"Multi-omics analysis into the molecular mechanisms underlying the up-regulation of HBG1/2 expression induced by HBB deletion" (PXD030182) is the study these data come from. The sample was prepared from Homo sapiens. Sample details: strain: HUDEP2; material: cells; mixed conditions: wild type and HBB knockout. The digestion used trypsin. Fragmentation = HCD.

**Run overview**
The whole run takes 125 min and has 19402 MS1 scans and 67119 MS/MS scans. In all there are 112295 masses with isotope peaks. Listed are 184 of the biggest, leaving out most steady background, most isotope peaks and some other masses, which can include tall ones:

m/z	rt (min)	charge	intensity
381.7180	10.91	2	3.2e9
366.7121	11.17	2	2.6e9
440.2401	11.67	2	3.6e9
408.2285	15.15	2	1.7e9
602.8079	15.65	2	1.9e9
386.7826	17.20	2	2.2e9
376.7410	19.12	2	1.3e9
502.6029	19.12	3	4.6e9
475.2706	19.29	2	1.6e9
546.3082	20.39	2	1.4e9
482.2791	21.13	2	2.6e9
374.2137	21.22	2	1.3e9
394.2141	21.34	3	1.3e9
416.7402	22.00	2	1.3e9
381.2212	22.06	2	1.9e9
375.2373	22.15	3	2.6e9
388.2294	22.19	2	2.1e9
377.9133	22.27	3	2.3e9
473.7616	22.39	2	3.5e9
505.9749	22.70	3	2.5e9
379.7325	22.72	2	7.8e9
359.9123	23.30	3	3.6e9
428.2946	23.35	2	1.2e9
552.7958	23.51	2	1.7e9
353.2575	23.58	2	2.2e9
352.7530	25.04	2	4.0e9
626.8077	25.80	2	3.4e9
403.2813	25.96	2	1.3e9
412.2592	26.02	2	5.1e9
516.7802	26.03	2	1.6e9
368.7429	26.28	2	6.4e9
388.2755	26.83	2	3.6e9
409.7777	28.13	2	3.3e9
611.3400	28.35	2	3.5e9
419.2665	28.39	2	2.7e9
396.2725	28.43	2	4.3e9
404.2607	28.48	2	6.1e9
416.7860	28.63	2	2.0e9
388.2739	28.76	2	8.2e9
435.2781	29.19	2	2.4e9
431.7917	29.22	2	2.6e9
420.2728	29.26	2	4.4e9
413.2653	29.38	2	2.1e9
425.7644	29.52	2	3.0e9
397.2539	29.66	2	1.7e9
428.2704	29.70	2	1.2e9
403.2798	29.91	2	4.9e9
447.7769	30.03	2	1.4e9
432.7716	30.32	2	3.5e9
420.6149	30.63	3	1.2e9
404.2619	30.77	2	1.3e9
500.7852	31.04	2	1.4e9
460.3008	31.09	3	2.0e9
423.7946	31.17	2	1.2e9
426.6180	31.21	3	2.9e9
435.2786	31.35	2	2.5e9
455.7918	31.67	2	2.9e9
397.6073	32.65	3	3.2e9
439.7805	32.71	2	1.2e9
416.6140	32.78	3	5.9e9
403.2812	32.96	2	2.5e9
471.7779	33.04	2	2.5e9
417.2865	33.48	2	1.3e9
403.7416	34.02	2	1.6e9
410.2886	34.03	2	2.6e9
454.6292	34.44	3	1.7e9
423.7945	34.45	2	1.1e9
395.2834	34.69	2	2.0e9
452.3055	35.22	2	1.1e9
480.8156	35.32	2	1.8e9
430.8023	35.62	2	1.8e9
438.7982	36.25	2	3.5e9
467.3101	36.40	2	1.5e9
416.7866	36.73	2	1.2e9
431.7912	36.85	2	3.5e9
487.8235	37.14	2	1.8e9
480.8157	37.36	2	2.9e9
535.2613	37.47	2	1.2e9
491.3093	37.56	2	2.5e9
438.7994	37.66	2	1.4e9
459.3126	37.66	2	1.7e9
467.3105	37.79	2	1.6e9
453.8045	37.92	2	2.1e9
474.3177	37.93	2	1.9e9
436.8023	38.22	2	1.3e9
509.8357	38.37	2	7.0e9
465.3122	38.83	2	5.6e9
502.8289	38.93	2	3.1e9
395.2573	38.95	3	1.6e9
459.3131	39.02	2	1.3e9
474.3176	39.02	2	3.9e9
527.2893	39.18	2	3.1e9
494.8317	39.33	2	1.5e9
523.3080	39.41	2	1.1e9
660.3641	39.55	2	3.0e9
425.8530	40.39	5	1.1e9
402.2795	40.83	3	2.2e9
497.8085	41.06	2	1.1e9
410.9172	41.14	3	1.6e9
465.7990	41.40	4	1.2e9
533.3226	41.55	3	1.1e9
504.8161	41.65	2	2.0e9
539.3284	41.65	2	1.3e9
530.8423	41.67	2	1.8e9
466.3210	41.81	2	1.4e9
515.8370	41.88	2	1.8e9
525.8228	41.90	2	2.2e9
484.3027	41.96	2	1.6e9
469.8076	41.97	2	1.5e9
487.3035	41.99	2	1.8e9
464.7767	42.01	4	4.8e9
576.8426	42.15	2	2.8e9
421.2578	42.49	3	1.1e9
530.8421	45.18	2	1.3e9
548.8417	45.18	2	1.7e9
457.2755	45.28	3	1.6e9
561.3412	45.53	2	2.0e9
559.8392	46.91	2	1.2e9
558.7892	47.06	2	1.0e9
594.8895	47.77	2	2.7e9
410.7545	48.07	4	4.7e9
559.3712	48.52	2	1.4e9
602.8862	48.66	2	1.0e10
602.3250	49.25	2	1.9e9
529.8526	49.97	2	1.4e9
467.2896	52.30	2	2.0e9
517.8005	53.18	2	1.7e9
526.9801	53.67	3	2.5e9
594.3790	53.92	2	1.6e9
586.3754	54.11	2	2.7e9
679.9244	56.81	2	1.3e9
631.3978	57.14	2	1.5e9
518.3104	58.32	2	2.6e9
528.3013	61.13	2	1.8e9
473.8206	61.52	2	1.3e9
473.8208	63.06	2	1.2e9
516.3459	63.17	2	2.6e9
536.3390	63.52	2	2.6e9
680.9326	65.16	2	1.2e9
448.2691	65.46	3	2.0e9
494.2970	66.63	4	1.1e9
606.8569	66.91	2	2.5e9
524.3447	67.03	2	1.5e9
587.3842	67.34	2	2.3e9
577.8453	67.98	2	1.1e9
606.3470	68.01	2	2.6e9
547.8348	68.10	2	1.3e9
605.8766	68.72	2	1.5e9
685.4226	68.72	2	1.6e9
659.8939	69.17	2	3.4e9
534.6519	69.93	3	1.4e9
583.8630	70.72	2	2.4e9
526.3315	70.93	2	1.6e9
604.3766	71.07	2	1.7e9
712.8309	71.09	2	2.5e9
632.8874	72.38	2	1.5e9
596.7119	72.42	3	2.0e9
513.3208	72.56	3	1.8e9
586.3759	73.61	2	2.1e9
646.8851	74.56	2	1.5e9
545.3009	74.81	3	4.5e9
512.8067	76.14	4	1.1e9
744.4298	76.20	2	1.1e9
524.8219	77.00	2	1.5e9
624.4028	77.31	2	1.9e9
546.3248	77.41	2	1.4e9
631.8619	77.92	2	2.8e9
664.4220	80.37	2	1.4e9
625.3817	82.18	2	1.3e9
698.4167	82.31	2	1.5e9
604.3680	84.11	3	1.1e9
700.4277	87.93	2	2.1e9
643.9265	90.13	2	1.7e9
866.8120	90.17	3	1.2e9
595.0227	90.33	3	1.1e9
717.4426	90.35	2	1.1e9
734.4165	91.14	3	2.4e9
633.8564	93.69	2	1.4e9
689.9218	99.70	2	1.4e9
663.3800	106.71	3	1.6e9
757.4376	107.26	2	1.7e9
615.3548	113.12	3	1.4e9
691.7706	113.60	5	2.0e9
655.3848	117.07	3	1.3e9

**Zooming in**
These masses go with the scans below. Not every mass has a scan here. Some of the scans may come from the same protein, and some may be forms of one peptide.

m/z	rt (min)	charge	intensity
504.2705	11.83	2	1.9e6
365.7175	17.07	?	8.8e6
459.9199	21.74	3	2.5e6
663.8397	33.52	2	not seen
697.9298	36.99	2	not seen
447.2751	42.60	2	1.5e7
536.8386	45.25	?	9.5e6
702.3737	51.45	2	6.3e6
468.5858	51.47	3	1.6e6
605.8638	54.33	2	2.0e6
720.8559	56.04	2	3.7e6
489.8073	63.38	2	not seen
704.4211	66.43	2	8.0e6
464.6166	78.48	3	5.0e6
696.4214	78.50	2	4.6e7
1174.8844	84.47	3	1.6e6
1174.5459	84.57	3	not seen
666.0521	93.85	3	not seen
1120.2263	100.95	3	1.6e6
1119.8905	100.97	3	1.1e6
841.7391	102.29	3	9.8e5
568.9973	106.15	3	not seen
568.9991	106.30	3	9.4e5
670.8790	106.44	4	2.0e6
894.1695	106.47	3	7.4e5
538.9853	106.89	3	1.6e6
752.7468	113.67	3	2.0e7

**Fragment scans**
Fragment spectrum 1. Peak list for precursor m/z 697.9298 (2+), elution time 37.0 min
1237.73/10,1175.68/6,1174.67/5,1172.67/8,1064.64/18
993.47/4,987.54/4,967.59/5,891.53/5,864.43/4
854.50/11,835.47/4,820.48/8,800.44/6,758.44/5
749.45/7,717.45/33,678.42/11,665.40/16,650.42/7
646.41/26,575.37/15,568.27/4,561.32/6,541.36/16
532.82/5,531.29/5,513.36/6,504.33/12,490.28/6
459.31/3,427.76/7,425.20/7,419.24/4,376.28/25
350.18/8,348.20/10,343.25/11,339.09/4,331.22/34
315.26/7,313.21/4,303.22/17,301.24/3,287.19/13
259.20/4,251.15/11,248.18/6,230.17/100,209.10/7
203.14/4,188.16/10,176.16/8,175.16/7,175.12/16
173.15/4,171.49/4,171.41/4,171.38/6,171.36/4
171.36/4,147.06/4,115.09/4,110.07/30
Best match: [+229.1629]-TPLHAAAQK[+229.1629]
Estimated probability: 99%
Protein: Histone-lysine N-methyltransferase EHMT2 (EHMT2, Q96KQ7)
Fragment ions:
110.07,immonium H
209.10,int(HA)
230.17,whole tag
251.15,int(LH)
303.22,a1
331.22,b1
348.20,int(PLH)
376.28,y1
419.24,y6-NH3++
427.76,y6++
490.28,int(PLHAA)
504.33,y2
513.36,a3
532.82,y8++
541.36,b3
561.32,int(PLHAAA)
575.37,y3
646.41,y4
650.42,a4
678.42,b4
717.45,y5
749.45,b5
820.48,b6
854.50,y6
891.53,b7
967.59,y7
1064.64,y8

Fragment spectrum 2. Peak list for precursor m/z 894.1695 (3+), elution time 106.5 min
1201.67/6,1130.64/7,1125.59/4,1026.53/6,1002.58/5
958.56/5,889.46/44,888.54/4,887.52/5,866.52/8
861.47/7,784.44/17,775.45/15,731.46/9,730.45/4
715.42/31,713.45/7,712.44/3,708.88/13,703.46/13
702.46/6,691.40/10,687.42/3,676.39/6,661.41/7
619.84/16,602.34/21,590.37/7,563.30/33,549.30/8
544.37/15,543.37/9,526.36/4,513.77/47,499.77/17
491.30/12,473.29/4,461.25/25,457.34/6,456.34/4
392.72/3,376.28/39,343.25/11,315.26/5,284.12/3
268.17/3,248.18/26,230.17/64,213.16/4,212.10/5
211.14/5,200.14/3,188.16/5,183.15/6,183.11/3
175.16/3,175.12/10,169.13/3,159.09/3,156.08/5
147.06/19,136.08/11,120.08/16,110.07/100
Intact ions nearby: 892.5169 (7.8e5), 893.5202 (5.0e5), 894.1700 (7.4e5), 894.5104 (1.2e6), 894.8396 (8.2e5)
Best match: [+229.1629]-GSVEIC[+71.0371]HVLLQAGANINAVDK[+229.1629]
Estimated probability: 90%
Protein: Histone-lysine N-methyltransferase EHMT2 (EHMT2, Q96KQ7)
Fragment ions:
110.07,immonium H
213.16,int(VL)
230.17,whole tag
376.28,y1
473.29,b3
491.30,y2
513.77,b7++
563.30,b8++
590.37,y3
602.34,b4
619.84,b9++
661.41,y4
676.39,b10++
687.42,a5
715.42,b5
775.45,y5
861.47,a6
887.52,y15-H2O++
888.54,y6
889.46,b6
1002.58,y7
1026.53,b7
1125.59,b8
1130.64,y9
1201.67,y10

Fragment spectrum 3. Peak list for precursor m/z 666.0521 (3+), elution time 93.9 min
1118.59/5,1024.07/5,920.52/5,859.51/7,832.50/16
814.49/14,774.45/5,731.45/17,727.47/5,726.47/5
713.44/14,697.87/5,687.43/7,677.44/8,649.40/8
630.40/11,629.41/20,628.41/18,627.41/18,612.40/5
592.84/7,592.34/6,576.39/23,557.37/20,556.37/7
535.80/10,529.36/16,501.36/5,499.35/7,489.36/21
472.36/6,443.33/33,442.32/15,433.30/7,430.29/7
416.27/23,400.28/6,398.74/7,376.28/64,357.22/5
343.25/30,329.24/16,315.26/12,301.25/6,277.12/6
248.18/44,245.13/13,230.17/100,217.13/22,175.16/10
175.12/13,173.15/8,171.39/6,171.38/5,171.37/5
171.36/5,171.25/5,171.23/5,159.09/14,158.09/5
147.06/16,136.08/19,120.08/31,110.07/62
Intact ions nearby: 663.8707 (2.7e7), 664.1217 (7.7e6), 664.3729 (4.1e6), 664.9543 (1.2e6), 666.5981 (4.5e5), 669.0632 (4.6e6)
Best match: [+229.1629]-VSITTTPFENTSIK[+229.1629]
Estimated probability: 99%
Protein: Microtubule-associated serine/threonine-protein kinase 4 (MAST4, O15021)
Fragment ions:
120.08,immonium F
230.17,whole tag
301.25,a1
329.24,b1
376.28,y1
416.27,b2
489.36,y2
501.36,a3
529.36,b3
576.39,y3
630.40,b4
677.44,y4
713.44,b5-H2O
731.45,b5
774.45,y5-NH3
814.49,b6-H2O
832.50,b6
920.52,y6

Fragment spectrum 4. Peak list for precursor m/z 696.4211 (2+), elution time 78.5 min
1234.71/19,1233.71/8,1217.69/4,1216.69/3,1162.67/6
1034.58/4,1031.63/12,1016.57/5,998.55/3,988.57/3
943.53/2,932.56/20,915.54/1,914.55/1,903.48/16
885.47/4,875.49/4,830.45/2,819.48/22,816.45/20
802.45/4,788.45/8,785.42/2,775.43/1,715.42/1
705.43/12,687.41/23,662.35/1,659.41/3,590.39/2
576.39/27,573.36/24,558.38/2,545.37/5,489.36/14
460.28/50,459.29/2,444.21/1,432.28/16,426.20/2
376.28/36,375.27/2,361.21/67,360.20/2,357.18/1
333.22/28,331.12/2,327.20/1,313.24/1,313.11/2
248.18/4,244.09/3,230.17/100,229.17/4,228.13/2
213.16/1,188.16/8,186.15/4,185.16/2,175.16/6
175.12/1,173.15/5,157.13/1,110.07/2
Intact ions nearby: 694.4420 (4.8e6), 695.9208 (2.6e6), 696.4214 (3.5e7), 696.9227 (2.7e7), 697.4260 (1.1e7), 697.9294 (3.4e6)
Best match: [+229.1629]-MVLNESLK[+229.1629]
Estimated probability: 99%
Protein: Ribosomal RNA processing protein 1 homolog A (RRP1, P56182)
Fragment ions:
185.16,int(VL-CO)
213.16,int(VL)
228.13,int(LN)
230.17,whole tag
244.09,int(NE)
313.11,int(NES-H2O)
327.20,int(VLN)
331.12,int(NES)
333.22,a1
357.18,int(LNE)
361.21,b1
376.28,y1
432.28,a2
444.21,int(LNES)
460.28,b2
489.36,y2
545.37,a3
558.38,y3-H2O
573.36,b3
576.39,y3
659.41,a4
687.41,b4
705.43,y4
788.45,a5
802.45,y5-NH3
816.45,b5
819.48,y5
875.49,a6
885.47,b6-H2O
903.48,b6
914.55,y6-H2O
915.54,y6-NH3
932.56,y6
988.57,a7
998.55,b7-H2O
1016.57,b7
1031.63,y7

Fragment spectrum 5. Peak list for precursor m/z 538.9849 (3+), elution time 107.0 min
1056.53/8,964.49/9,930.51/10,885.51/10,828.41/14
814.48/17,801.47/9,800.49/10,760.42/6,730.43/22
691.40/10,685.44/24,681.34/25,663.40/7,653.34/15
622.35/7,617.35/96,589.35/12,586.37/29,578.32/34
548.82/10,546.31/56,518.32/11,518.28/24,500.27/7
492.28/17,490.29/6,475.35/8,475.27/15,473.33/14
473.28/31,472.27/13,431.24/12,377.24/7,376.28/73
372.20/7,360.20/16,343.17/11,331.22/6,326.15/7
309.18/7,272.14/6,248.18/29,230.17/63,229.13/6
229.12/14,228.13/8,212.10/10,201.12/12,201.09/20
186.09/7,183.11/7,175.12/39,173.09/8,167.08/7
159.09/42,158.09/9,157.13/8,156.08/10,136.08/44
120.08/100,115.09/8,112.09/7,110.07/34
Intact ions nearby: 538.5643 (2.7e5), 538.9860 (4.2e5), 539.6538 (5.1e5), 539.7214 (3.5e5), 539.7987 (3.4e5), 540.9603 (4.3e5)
Best match: [+229.1629]-TGSAAIAEVLLNAR
Estimated probability: 99%
Protein: Histone-lysine N-methyltransferase EHMT2 (EHMT2, Q96KQ7)
Fragment ions:
112.09,immonium R-NH3
158.09,y1-NH3
175.12,y1
229.13,y2-NH3
230.17,whole tag
331.22,b1
343.17,y3-NH3
360.20,y3
473.28,y4
475.27,b3
518.32,a4
546.31,b4
586.37,y5
589.35,a5
617.35,b5
685.44,y6
730.43,b6
801.47,b7
814.48,y7
885.51,y8
930.51,b8

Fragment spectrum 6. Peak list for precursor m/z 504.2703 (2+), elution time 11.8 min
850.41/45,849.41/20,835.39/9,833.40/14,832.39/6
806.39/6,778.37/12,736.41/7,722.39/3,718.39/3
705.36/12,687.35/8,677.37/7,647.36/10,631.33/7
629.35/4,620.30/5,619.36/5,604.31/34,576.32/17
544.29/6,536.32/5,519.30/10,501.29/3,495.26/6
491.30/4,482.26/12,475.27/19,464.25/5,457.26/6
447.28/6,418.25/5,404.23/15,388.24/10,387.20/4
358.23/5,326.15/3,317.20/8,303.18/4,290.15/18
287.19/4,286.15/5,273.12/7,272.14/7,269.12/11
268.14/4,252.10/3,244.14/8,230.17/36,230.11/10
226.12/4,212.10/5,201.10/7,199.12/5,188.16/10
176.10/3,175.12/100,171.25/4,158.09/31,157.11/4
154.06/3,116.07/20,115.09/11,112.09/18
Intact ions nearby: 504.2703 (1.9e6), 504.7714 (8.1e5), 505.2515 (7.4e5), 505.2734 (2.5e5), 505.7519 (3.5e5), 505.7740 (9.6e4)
Best match: [+229.1629]-GTSETQR
Estimated probability: 99%
Protein: Zinc finger protein 407 (ZNF407, Q9C0G0)
Fragment ions:
112.09,immonium R-NH3
157.11,y1-H2O
158.09,y1-NH3
175.12,y1
230.17,whole tag
286.15,y2-NH3
287.19,b1
303.18,y2
387.20,y3-NH3
388.24,b2
404.23,y3
447.28,a3
457.26,b3-H2O
475.27,b3
495.26,precursor-H2O++
576.32,a4
604.31,b4
620.30,y5
677.37,a5
687.35,b5-H2O
705.36,b5

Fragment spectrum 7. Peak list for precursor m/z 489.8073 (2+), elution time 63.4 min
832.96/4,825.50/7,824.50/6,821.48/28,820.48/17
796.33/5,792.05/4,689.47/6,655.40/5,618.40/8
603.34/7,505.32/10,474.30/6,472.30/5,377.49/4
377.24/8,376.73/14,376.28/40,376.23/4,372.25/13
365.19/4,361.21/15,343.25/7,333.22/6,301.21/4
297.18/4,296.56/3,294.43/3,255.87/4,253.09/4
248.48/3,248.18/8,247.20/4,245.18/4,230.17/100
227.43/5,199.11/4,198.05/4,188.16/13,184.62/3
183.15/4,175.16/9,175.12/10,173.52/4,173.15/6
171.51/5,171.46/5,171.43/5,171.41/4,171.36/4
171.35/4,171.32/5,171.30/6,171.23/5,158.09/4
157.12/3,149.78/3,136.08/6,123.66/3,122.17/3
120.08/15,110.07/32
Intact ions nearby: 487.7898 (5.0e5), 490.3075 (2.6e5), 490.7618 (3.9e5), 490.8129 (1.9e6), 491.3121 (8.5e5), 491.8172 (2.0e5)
Best match: unassigned

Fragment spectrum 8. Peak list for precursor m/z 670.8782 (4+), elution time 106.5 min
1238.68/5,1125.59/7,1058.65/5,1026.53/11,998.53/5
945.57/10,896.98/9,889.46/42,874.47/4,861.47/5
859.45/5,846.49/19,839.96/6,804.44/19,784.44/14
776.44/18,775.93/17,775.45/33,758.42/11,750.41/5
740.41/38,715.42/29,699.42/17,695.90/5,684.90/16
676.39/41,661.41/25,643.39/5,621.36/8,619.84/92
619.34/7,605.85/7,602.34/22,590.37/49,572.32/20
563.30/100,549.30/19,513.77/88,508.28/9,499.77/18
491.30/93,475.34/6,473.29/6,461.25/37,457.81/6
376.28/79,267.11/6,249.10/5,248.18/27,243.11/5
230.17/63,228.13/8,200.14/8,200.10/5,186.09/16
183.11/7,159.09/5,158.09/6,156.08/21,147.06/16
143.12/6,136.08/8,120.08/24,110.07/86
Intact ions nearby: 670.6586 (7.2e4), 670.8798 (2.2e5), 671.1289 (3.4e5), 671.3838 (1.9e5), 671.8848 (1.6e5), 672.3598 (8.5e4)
The same neutral mass as scan 2, in a different charge state and at about the same time. The peaks in common include scan 2's b8++, b9++, b10++, y1, y2, y3, y4 and y5.
Best match: [+229.1629]-GSVEIC[+71.0371]HVLLQAGANINAVDK[+229.1629]
Estimated probability: 90%
Protein: Histone-lysine N-methyltransferase EHMT2 (EHMT2, Q96KQ7)
Fragment ions:
110.07,immonium H
158.09,int(AN-CO)
186.09,int(AN)
200.10,int(QA)
200.14,int(NI-CO)
228.13,int(NI)
230.17,whole tag
243.11,int(GAN)
376.28,y1
473.29,b3
491.30,y2
513.77,b7++
563.30,b8++
590.37,y3
602.34,b4
619.84,b9++
661.41,y4
676.39,b10++
715.42,b5
740.41,b11++
758.42,y5-NH3
775.45,y5
775.93,b12++
776.44,b12++ isotope
804.44,b13++
839.96,b14++
861.47,a6
889.46,b6
896.98,b15++
998.53,a7
1026.53,b7
1125.59,b8
1238.68,b9

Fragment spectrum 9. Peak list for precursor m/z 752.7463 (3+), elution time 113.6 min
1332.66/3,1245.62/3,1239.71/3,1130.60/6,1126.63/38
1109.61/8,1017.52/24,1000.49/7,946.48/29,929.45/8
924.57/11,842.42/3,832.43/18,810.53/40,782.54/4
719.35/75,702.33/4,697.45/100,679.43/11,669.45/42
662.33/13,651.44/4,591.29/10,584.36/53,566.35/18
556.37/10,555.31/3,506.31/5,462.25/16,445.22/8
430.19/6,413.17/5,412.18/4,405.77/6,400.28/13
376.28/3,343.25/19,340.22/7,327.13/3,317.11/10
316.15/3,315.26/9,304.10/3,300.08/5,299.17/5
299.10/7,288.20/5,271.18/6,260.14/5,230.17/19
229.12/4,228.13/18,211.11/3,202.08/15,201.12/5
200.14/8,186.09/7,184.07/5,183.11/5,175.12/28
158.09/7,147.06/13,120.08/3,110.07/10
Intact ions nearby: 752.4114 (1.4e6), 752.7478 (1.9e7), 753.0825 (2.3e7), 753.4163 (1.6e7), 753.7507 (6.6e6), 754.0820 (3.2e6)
Best match: [+229.1629]-IGPSILNSDLANLGAEC[+71.0371]LR
Estimated probability: 90%
Protein: Ribulose-phosphate 3-epimerase (RPE, Q96AT9)
Fragment ions:
158.09,y1-NH3
175.12,y1
183.11,int(SI-H2O)
184.07,int(NS-H2O)
186.09,int(AN)
200.14,int(LN-CO)
201.12,int(SI)
202.08,int(NS)
228.13,int(LN)
229.12,int(DL)
230.17,whole tag
271.18,y2-NH3
288.20,y2
299.10,int(NSD-H2O)
299.17,int(LAN)
304.10,int(EC[+71.0371])
315.26,a1
316.15,int(SDL)
317.11,int(NSD)
343.25,b1
400.28,b2
430.19,int(LNSD)
445.22,y3-NH3
462.25,y3
556.37,a4
566.35,b4-H2O
584.36,b4
591.29,y4
662.33,y5
669.45,a5
679.43,b5-H2O
697.45,b5
702.33,y6-NH3
719.35,y6
782.54,a6
810.53,b6
832.43,y7
924.57,b7
929.45,y8-NH3
946.48,y8
1000.49,y9-NH3
1017.52,y9
1109.61,b9-NH3
1126.63,b9
1130.60,y10
1239.71,b10
1245.62,y11
1332.66,y12

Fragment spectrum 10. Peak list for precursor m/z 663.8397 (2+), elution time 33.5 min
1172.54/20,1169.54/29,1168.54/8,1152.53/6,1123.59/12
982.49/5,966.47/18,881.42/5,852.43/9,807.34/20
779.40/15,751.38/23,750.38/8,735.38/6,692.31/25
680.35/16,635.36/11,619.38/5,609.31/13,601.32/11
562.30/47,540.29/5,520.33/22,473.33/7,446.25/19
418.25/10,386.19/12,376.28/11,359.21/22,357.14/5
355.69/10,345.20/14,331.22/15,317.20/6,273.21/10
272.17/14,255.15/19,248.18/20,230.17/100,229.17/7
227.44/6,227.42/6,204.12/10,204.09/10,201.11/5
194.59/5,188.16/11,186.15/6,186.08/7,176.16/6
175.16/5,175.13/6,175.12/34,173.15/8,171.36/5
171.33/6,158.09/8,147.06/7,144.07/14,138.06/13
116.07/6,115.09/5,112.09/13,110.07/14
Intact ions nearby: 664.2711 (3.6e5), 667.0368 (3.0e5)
Best match: [+229.1629]-ESMDDSGK[+229.1629]
Estimated probability: 80%
Protein: Zinc finger protein 407 (ZNF407, Q9C0G0), if the peptide is right
Fragment ions:
230.17,whole tag
331.22,a1
359.21,b1
376.28,y1
418.25,a2
446.25,b2
520.33,y3
635.36,y4
692.31,b4
750.38,y5
807.34,b5
881.42,y6

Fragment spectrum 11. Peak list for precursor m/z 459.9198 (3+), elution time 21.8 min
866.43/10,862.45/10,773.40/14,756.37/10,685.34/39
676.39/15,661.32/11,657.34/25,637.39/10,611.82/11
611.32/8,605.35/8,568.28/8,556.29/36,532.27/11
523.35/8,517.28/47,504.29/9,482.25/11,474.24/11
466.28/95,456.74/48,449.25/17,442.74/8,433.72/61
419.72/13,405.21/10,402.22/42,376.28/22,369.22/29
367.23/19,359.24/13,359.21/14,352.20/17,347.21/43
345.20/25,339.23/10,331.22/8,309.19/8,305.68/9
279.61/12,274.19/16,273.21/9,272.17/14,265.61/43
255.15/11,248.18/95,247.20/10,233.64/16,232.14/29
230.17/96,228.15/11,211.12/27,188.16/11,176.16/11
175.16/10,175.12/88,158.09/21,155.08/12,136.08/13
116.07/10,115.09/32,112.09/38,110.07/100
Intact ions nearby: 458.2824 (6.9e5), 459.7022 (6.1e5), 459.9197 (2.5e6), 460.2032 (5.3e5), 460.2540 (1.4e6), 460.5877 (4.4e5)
Best match: [+229.1629]-DGPGEARPPPR
Estimated probability: 99%
Protein: Microtubule-associated serine/threonine-protein kinase 4 (MAST4, O15021)
Fragment ions:
112.09,immonium R-NH3
155.08,int(GP)
158.09,y1-NH3
175.12,y1
228.15,int(AR)
230.17,whole tag
233.64,y4++
255.15,y2-NH3
272.17,y2
345.20,b1
347.21,y6++
352.20,y3-NH3
369.22,y3
402.22,b2
449.25,y4-NH3
456.74,b7++
466.28,y4
517.28,y10++
556.29,b4
605.35,y5-NH3
657.34,a5
676.39,y6-NH3
685.34,b5
756.37,b6
862.45,y8-NH3

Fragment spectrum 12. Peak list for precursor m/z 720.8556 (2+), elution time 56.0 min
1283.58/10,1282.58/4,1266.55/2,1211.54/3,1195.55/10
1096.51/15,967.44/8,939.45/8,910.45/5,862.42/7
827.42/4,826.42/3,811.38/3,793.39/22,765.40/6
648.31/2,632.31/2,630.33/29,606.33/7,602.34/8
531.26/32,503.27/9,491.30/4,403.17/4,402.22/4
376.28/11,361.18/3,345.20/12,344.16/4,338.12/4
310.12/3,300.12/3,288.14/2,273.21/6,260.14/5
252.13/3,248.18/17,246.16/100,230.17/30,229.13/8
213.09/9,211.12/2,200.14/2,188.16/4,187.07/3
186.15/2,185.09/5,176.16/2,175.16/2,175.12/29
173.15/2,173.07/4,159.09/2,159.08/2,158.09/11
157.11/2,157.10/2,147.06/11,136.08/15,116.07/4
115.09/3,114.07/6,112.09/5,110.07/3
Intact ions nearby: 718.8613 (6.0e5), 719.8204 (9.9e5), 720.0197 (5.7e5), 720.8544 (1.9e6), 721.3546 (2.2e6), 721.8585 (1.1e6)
Best match: [+229.1629]-DGEVYC[+71.0371]IDAR
Estimated probability: 90%
Protein: Histone-lysine N-methyltransferase EHMT2 (EHMT2, Q96KQ7) (or a close relative)
Fragment ions:
112.09,immonium R-NH3
136.08,immonium Y
157.11,y1-H2O
158.09,y1-NH3
159.08,int(GE-CO)
175.12,y1
187.07,int(GE)
229.13,y2-NH3
230.17,whole tag
246.16,y2
260.14,int(C[+71.0371]I-CO)
288.14,int(C[+71.0371]I)
310.12,int(YC[+71.0371]-CO)
338.12,int(YC[+71.0371])
344.16,y3-NH3
345.20,b1
361.18,y3
402.22,b2
403.17,int(C[+71.0371]ID)
503.27,a3
531.26,b3
602.34,a4
630.33,b4
648.31,y5
765.40,a5
793.39,b5
811.38,y6
910.45,y7
939.45,a6
967.44,b6
1096.51,y9
1195.55,b8

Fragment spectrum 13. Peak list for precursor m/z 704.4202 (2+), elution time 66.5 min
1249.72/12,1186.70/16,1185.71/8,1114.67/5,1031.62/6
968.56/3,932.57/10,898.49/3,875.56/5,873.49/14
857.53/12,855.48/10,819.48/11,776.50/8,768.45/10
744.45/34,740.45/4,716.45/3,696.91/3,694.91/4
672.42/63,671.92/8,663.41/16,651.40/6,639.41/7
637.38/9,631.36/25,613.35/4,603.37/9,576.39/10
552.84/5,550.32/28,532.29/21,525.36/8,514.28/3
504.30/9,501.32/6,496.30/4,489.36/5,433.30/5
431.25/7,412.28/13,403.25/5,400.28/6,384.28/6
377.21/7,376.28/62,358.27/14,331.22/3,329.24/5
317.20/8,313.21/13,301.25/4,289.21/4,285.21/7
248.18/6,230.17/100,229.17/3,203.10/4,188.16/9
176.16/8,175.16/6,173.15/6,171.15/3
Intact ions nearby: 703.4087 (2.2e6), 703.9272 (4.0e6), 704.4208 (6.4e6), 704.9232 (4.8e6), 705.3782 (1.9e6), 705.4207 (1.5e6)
Compared with scan 4, the neutral mass is about 16.00 Da heavier. Shared peaks include that scan's y1, y2, y3, y5, y6 and y7. Shifted by that mass: scan 4's b1 to 377.21.
Best match: [+229.1629]-M[+15.9949]VLNESLK[+229.1629]
Estimated probability: 90%
Protein: Ribosomal RNA processing protein 1 homolog A (RRP1, P56182)
Fragment ions:
230.17,whole tag
358.27,y1-H2O
376.28,y1
377.21,b1
412.28,b2-CH4SO
489.36,y2
525.36,b3-CH4SO
576.39,y3
639.41,b4-CH4SO
672.42,precursor-CH4SO++
768.45,b5-CH4SO
819.48,y5
855.48,b6-CH4SO
932.57,y6
968.56,b7-CH4SO
1031.62,y7

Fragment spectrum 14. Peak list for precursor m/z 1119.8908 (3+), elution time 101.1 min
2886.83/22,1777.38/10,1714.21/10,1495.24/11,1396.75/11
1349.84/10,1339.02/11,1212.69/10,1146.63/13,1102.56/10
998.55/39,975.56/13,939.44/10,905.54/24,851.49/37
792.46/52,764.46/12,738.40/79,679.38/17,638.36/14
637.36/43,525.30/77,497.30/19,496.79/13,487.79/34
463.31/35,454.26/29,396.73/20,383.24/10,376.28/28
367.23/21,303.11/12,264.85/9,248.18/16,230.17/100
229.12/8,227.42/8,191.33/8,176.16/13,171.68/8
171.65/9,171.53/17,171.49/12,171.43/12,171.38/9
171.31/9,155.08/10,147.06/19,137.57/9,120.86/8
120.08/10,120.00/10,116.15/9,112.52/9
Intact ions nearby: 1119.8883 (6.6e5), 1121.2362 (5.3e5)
Best match: [+229.1629]-HSAPGLLSMANSGPSTN[+0.9840]GC[+71.0371]QFFITC[+71.0371]SK[+229.1629] as its M+1 isotope
Estimated probability: 65%
Other possibilities: [+229.1629]-HSAPGLLSMAN[+0.9840]SGPSTNGC[+71.0371]QFFITC[+71.0371]SK[+229.1629] as its M+1 isotope (15%)
Protein: Peptidyl-prolyl cis-trans isomerase H (PPIH, O43447)
Fragment ions under the best match:
120.08,immonium F
155.08,int(PG)
230.17,whole tag
303.11,int(C[+71.0371]Q)
367.23,b1
376.28,y1
396.73,b6++
454.26,b2
463.31,y2
487.79,b8-H2O++
496.79,b8++
497.30,a3
525.30,b3
637.36,y3
679.38,b5
738.40,y4
764.46,a6
792.46,b6
851.49,y5
905.54,b7
998.55,y6

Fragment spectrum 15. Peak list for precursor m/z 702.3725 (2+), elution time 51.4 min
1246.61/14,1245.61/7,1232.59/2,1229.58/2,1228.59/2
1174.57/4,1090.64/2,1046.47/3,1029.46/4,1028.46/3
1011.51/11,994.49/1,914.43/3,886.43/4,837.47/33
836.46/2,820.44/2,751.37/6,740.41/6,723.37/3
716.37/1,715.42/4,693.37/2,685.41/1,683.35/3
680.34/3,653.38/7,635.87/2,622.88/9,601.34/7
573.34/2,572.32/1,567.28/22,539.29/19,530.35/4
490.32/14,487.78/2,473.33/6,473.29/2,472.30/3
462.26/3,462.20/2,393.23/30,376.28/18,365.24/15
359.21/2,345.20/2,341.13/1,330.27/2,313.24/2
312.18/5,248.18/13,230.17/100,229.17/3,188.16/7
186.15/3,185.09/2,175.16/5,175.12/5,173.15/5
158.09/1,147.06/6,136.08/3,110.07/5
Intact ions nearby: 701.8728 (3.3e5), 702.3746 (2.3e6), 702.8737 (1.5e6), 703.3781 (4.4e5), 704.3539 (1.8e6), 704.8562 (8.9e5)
Best match: [+229.1629]-YC[+71.0371]PSYNK[+229.1629]
Estimated probability: 90%
Protein: Abasic site processing protein HMCES (HMCES, Q96FZ2)
Fragment ions:
136.08,immonium Y
185.09,int(PS)
230.17,whole tag
365.24,a1
376.28,y1
393.23,b1
462.20,int(PSYN)
473.29,y2-NH3
490.32,y2
539.29,a2
567.28,b2
653.38,y3
693.37,precursor-H2O++
723.37,a4
740.41,y4
751.37,b4
820.44,y5-NH3
837.47,y5
886.43,a5
914.43,b5
994.49,y6-NH3
1011.51,y6
1028.46,b6
1029.46,b6 isotope

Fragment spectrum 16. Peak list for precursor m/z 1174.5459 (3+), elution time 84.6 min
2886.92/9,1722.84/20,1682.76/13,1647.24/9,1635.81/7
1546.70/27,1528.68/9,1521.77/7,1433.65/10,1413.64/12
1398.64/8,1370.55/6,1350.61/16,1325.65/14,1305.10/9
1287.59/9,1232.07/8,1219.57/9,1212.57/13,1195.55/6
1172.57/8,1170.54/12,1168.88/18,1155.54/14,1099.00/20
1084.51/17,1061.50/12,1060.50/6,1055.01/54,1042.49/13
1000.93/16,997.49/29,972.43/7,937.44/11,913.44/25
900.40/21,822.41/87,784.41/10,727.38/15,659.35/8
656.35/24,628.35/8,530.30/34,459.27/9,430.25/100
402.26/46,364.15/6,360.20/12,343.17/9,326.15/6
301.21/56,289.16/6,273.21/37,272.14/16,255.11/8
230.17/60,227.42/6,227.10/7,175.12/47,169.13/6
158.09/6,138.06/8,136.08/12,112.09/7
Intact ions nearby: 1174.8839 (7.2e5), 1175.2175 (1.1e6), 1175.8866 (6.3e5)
Best match: [+229.1629]-AEPEAGEEQAGDDRDSGGPVLQFDYEAVANR
Estimated probability: 99%
Protein: Ribosomal RNA processing protein 1 homolog A (RRP1, P56182)
Fragment ions:
112.09,immonium R-NH3
136.08,immonium Y
158.09,y1-NH3
175.12,y1
227.10,int(EP)
230.17,whole tag
272.14,y2-NH3
273.21,a1
289.16,y2
301.21,b1
343.17,y3-NH3
360.20,y3
364.15,int(YEA)
402.26,a2
430.25,b2
459.27,y4
530.30,y5
628.35,a4
656.35,b4
659.35,y6
727.38,b5
784.41,b6
822.41,y7
900.40,b15++
913.44,b7
937.44,y8
972.43,b17++
997.49,y18++
1000.93,b18++
1042.49,b8
1055.01,y19++
1084.51,y9
1099.00,b20++
1155.54,b21++
1168.88,precursor-NH3+++
1170.54,b9
1195.55,y10-NH3
1212.57,y10
1219.57,b22++
1232.07,y23-NH3++
1305.10,y24++
1325.65,y11
1350.61,b24++
1413.64,b12
1433.65,y27++
1521.77,y13
1546.70,y29++
1635.81,y15
1722.84,y16

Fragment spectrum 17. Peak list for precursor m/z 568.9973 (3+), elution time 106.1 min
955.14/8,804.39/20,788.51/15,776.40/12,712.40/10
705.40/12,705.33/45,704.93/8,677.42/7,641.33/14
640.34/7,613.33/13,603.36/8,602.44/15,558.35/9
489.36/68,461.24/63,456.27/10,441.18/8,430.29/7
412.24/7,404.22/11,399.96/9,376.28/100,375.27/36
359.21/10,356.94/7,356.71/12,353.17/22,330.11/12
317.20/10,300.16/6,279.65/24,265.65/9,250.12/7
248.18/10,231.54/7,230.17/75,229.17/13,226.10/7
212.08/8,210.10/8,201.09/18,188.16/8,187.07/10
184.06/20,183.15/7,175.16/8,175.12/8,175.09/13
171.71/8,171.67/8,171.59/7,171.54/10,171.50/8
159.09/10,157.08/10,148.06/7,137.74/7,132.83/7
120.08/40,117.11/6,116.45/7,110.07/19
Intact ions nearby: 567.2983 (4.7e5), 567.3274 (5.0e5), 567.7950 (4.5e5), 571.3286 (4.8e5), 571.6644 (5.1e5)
Best match: [+229.1629]-C[+71.0371]GPM[+15.9949]VLDALIK[+229.1629]
Estimated probability: 90%
Protein: Succinate dehydrogenase [ubiquinone] iron-sulfur subunit, mitochondrial (SDHB, P21912)
Fragment ions:
230.17,whole tag
300.16,int(LDA)
376.28,y1
404.22,b1
461.24,b2
489.36,y2
602.44,y3
641.33,b4-CH4SO
705.33,b4
776.40,a5
788.51,y5
804.39,b5

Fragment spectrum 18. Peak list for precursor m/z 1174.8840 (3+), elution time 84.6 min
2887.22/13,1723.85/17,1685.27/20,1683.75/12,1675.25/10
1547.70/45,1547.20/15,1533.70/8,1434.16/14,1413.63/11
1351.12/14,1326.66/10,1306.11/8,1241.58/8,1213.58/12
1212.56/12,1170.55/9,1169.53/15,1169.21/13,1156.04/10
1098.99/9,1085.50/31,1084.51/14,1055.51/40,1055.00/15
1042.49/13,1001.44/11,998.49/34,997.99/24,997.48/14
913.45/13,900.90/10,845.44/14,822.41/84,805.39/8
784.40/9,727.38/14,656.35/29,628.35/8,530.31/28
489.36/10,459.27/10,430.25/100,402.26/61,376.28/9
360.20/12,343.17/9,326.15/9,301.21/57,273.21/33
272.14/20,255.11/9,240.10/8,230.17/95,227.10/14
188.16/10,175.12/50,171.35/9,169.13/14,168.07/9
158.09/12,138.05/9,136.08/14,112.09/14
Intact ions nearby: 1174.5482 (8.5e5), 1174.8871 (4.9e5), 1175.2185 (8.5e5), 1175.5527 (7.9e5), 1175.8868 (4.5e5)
Best match: [+229.1629]-AEPEAGEEQAGDDRDSGGPVLQFDYEAVANR as its M+1 isotope
Estimated probability: 65%
Other possibilities: [+229.1629]-AEPEAGEEQAGDDRDSGGPVLQ[+0.9840]FDYEAVANR (5%)
Protein: Ribosomal RNA processing protein 1 homolog A (RRP1, P56182), if the peptide is right
Fragment ions under the best match:
112.09,immonium R-NH3
136.08,immonium Y
158.09,y1-NH3
175.12,y1
227.10,int(EP)
230.17,whole tag
272.14,y2-NH3
273.21,a1
301.21,b1
343.17,y3-NH3
360.20,y3
402.26,a2
430.25,b2
459.27,y4
530.31,y5
628.35,a4
656.35,b4
727.38,b5
784.40,b6
805.39,y7-NH3
822.41,y7
913.45,b7
997.48,y18++
997.99,y18++ isotope
998.49,y18++ 2nd isotope
1042.49,b8
1055.00,y19++
1055.51,y19++ isotope
1084.51,y9
1085.50,y9 isotope
1098.99,b20++
1170.55,b9
1212.56,y10
1241.58,b10
1413.63,b12

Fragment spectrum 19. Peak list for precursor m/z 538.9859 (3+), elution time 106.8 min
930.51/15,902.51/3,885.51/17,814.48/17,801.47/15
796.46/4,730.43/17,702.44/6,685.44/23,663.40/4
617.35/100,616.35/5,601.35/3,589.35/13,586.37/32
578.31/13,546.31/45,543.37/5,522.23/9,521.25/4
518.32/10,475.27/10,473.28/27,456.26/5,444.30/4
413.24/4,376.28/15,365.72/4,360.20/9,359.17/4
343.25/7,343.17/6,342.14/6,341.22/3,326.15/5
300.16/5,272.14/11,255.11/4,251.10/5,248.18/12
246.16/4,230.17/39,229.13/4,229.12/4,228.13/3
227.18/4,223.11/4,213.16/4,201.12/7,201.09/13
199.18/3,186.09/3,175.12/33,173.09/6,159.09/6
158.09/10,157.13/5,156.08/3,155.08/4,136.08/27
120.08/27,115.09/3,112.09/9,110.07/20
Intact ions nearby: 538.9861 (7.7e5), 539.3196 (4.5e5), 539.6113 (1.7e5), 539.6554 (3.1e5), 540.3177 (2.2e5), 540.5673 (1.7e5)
Same precursor as scan 5 and at about the same time. Recurring here: that scan's b8, y1, y3, y4, y5, y6, y7 and y8.
Best match: [+229.1629]-TGSAAIAEVLLNAR
Estimated probability: 99%
Protein: Histone-lysine N-methyltransferase EHMT2 (EHMT2, Q96KQ7)
Fragment ions:
112.09,immonium R-NH3
158.09,y1-NH3
173.09,int(AE-CO)
175.12,y1
186.09,int(NA)
199.18,int(LL-CO)
201.09,int(AE)
201.12,int(EV-CO)
213.16,int(VL)
227.18,int(LL)
228.13,int(LN)
229.12,int(EV)
229.13,y2-NH3
230.17,whole tag
246.16,y2
300.16,int(AEV)
341.22,int(LLN)
343.17,y3-NH3
360.20,y3
413.24,int(IAEV)
456.26,y4-NH3
473.28,y4
475.27,b3
518.32,a4
546.31,b4
586.37,y5
589.35,a5
617.35,b5
685.44,y6
702.44,a6
730.43,b6
796.46,y7-H2O
801.47,b7
814.48,y7
885.51,y8
902.51,a8
930.51,b8

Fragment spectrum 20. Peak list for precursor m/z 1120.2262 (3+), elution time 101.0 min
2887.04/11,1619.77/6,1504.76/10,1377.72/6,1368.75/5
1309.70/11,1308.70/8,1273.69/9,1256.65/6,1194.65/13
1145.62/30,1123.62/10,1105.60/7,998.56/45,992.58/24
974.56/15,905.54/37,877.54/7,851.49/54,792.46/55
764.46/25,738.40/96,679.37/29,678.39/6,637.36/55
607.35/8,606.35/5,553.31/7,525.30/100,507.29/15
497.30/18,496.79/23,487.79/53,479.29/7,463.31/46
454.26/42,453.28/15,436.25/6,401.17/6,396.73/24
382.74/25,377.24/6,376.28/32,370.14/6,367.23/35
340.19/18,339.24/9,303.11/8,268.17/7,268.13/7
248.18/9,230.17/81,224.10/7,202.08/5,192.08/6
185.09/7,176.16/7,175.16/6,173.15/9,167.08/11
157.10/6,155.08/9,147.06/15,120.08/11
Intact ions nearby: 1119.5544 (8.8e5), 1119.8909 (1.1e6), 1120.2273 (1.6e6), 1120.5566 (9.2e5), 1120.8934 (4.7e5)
Best match: [+229.1629]-HSAPGLLSMANSGPSTN[+0.9840]GC[+71.0371]QFFITC[+71.0371]SK[+229.1629] as its M+2 isotope
Estimated probability: 90%
Protein: Peptidyl-prolyl cis-trans isomerase H (PPIH, O43447)
Fragment ions:
120.08,immonium F
155.08,int(PG)
157.10,int(PS-CO)
167.08,int(PS-H2O)
185.09,int(PS)
202.08,int(NS)
230.17,whole tag
268.17,int(PGL)
303.11,int(C[+71.0371]Q)
339.24,a1
340.19,b5++
367.23,b1
376.28,y1
396.73,b6++
401.17,int(PSTN[+0.9840])
436.25,b2-H2O
453.28,b7++
454.26,b2
463.31,y2
487.79,b8-H2O++
496.79,b8++
497.30,a3
507.29,b3-H2O
525.30,b3
553.31,b9-H2O++
637.36,y3
679.37,b5
738.40,y4
764.46,a6
792.46,b6
851.49,y5
877.54,a7
905.54,b7
974.56,b8-H2O
992.58,b8
998.56,y6
1105.60,b9-H2O
1123.62,b9
1145.62,y7
1194.65,b10
1256.65,y8-NH3
1273.69,y8
1308.70,b11
1309.70,b11 isotope
1377.72,b12-H2O
1504.76,y10
1619.77,y11

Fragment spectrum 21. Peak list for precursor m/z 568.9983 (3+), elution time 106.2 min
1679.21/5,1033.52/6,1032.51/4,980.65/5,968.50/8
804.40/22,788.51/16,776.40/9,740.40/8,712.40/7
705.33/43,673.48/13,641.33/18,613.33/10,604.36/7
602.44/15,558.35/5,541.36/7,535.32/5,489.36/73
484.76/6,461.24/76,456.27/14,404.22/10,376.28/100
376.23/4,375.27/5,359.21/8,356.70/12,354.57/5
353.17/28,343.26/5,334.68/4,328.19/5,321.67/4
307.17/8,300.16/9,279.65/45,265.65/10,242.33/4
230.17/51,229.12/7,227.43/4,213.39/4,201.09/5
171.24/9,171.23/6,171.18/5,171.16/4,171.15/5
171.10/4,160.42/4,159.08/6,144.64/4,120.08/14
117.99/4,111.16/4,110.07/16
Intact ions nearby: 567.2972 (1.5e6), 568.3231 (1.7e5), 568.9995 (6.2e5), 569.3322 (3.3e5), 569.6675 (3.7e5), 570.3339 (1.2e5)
Same precursor as scan 17 and at about the same time. The peaks in common include that scan's b1, b2, b4, b5, y1, y2, y3 and y5.
Best match: [+229.1629]-C[+71.0371]GPM[+15.9949]VLDALIK[+229.1629]
Estimated probability: 90%
Protein: Succinate dehydrogenase [ubiquinone] iron-sulfur subunit, mitochondrial (SDHB, P21912)
Fragment ions:
229.12,int(LD)
230.17,whole tag
300.16,int(LDA)
328.19,int(VLD)
376.23,a1
376.28,y1
404.22,b1
461.24,b2
489.36,y2
602.44,y3
641.33,b4-CH4SO
673.48,y4
705.33,b4
740.40,b5-CH4SO
776.40,a5
788.51,y5
804.40,b5
1032.51,b7

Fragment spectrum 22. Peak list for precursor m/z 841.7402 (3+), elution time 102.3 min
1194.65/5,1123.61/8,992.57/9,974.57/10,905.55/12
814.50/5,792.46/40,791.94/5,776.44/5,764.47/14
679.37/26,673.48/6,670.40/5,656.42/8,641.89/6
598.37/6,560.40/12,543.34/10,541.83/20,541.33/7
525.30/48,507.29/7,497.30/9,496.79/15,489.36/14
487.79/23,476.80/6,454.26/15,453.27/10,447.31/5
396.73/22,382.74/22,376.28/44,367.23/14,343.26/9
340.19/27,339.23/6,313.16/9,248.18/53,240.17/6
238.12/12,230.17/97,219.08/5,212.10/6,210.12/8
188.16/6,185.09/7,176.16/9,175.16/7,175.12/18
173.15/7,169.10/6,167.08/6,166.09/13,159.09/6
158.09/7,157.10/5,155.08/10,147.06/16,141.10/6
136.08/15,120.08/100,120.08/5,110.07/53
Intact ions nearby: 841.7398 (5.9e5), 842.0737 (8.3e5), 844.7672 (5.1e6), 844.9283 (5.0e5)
Best match: [+229.1629]-HSAPGLLSMANSGPSTNGC[+71.0371]QFF
Estimated probability: 90%
Protein: Peptidyl-prolyl cis-trans isomerase H (PPIH, O43447)
Fragment ions:
110.07,immonium H
120.08,immonium F
141.10,int(AP-CO)
155.08,int(PG)
157.10,int(PS-CO)
166.09,y1
167.08,int(PS-H2O)
169.10,int(AP)
185.09,int(PS)
219.08,int(SM)
230.17,whole tag
313.16,y2
339.23,a1
340.19,b5++
367.23,b1
396.73,b6++
453.27,b7++
454.26,b2
487.79,b8-H2O++
496.79,b8++
497.30,a3
507.29,b3-H2O
525.30,b3
679.37,b5
764.47,a6
792.46,b6
905.55,b7
974.57,b8-H2O
992.57,b8
1123.61,b9
1194.65,b10

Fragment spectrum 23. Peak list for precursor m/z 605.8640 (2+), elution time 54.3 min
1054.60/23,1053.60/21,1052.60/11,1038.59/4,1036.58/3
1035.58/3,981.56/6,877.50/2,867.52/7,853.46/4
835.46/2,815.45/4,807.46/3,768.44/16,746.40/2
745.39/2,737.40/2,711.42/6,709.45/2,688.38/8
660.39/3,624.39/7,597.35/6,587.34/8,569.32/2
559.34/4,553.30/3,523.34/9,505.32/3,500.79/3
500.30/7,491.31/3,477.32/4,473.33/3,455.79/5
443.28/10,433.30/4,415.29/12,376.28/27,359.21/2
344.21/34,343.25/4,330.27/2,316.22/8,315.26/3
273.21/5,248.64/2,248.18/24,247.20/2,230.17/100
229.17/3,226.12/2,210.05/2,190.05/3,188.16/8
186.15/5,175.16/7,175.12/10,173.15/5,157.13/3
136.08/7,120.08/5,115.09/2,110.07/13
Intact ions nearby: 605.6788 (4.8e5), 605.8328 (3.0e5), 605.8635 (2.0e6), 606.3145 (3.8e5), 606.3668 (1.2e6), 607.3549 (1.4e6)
Best match: [+229.1629]-NVGSTFK[+229.1629]
Estimated probability: 99%
Protein: Zinc finger protein 407 (ZNF407, Q9C0G0)
Fragment ions:
120.08,immonium F
230.17,whole tag
316.22,a1
344.21,b1
376.28,y1
415.29,a2
443.28,b2
500.30,b3
523.34,y2
559.34,a4
569.32,b4-H2O
587.34,b4
597.35,precursor-NH3++
624.39,y3
660.39,a5
688.38,b5
711.42,y4
768.44,y5
807.46,a6
835.46,b6
867.52,y6

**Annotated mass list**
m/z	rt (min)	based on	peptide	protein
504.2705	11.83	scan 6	[+229.1629]-GTSETQR	ZNF407
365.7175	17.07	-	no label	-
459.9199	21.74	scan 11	[+229.1629]-DGPGEARPPPR	MAST4
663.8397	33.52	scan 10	[+229.1629]-ESMDDSGK[+229.1629] (uncertain)	ZNF407, if the peptide is right
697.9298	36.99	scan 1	[+229.1629]-TPLHAAAQK[+229.1629]	EHMT2
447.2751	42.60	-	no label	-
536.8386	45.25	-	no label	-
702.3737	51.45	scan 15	[+229.1629]-YC[+71.0371]PSYNK[+229.1629]	HMCES
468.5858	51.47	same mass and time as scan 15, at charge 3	[+229.1629]-YC[+71.0371]PSYNK[+229.1629]	HMCES
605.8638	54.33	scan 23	[+229.1629]-NVGSTFK[+229.1629]	ZNF407
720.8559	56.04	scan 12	[+229.1629]-DGEVYC[+71.0371]IDAR	EHMT2 (or a close relative)
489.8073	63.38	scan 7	no label	-
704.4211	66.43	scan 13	[+229.1629]-M[+15.9949]VLNESLK[+229.1629]	RRP1
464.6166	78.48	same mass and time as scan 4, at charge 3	[+229.1629]-MVLNESLK[+229.1629]	RRP1
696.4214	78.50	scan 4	[+229.1629]-MVLNESLK[+229.1629]	RRP1
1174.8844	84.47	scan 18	[+229.1629]-AEPEAGEEQAGDDRDSGGPVLQFDYEAVANR as its M+1 isotope (uncertain)	RRP1, if the peptide is right
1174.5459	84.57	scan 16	[+229.1629]-AEPEAGEEQAGDDRDSGGPVLQFDYEAVANR	RRP1
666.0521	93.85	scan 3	[+229.1629]-VSITTTPFENTSIK[+229.1629]	MAST4
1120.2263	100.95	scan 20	[+229.1629]-HSAPGLLSMANSGPSTN[+0.9840]GC[+71.0371]QFFITC[+71.0371]SK[+229.1629] as its M+2 isotope	PPIH
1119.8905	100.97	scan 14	[+229.1629]-HSAPGLLSMANSGPSTN[+0.9840]GC[+71.0371]QFFITC[+71.0371]SK[+229.1629] as its M+1 isotope (uncertain)	PPIH
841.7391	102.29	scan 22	[+229.1629]-HSAPGLLSMANSGPSTNGC[+71.0371]QFF	PPIH
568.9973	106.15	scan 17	[+229.1629]-C[+71.0371]GPM[+15.9949]VLDALIK[+229.1629]	SDHB
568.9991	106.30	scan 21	[+229.1629]-C[+71.0371]GPM[+15.9949]VLDALIK[+229.1629]	SDHB
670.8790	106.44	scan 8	[+229.1629]-GSVEIC[+71.0371]HVLLQAGANINAVDK[+229.1629]	EHMT2
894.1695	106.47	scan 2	[+229.1629]-GSVEIC[+71.0371]HVLLQAGANINAVDK[+229.1629]	EHMT2
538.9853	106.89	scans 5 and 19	[+229.1629]-TGSAAIAEVLLNAR	EHMT2
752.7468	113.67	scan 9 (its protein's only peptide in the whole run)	[+229.1629]-IGPSILNSDLANLGAEC[+71.0371]LR	RPE (rests on one peptide)

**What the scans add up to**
- Scans 1, 2, 5, 8, 12 and 19: 4 peptides of Histone-lysine N-methyltransferase EHMT2 (EHMT2, Q96KQ7). These scans cover residues 687-716, 828-841 and 1093-1102 of its 1210 residues. 1 of the peptides could also come from a close relative.
- Scans 3 and 11: 2 peptides of Microtubule-associated serine/threonine-protein kinase 4 (MAST4, O15021). These scans cover residues 1221-1234 and 2046-2056 of its 2623 residues.
- Scans 4, 13 and 16: 2 peptides of Ribosomal RNA processing protein 1 homolog A (RRP1, P56182). These scans cover residues 124-131 and 276-306 of its 461 residues. Scan 18 may belong here too.
- Scans 6 and 23: 2 peptides of Zinc finger protein 407 (ZNF407, Q9C0G0). These scans cover residues 322-328 and 452-458 of its 2248 residues. Scan 10 may belong here too.
- Scans 14, 20 and 22: 2 peptides of Peptidyl-prolyl cis-trans isomerase H (PPIH, O43447). These scans cover residues 104-130 of its 177 residues.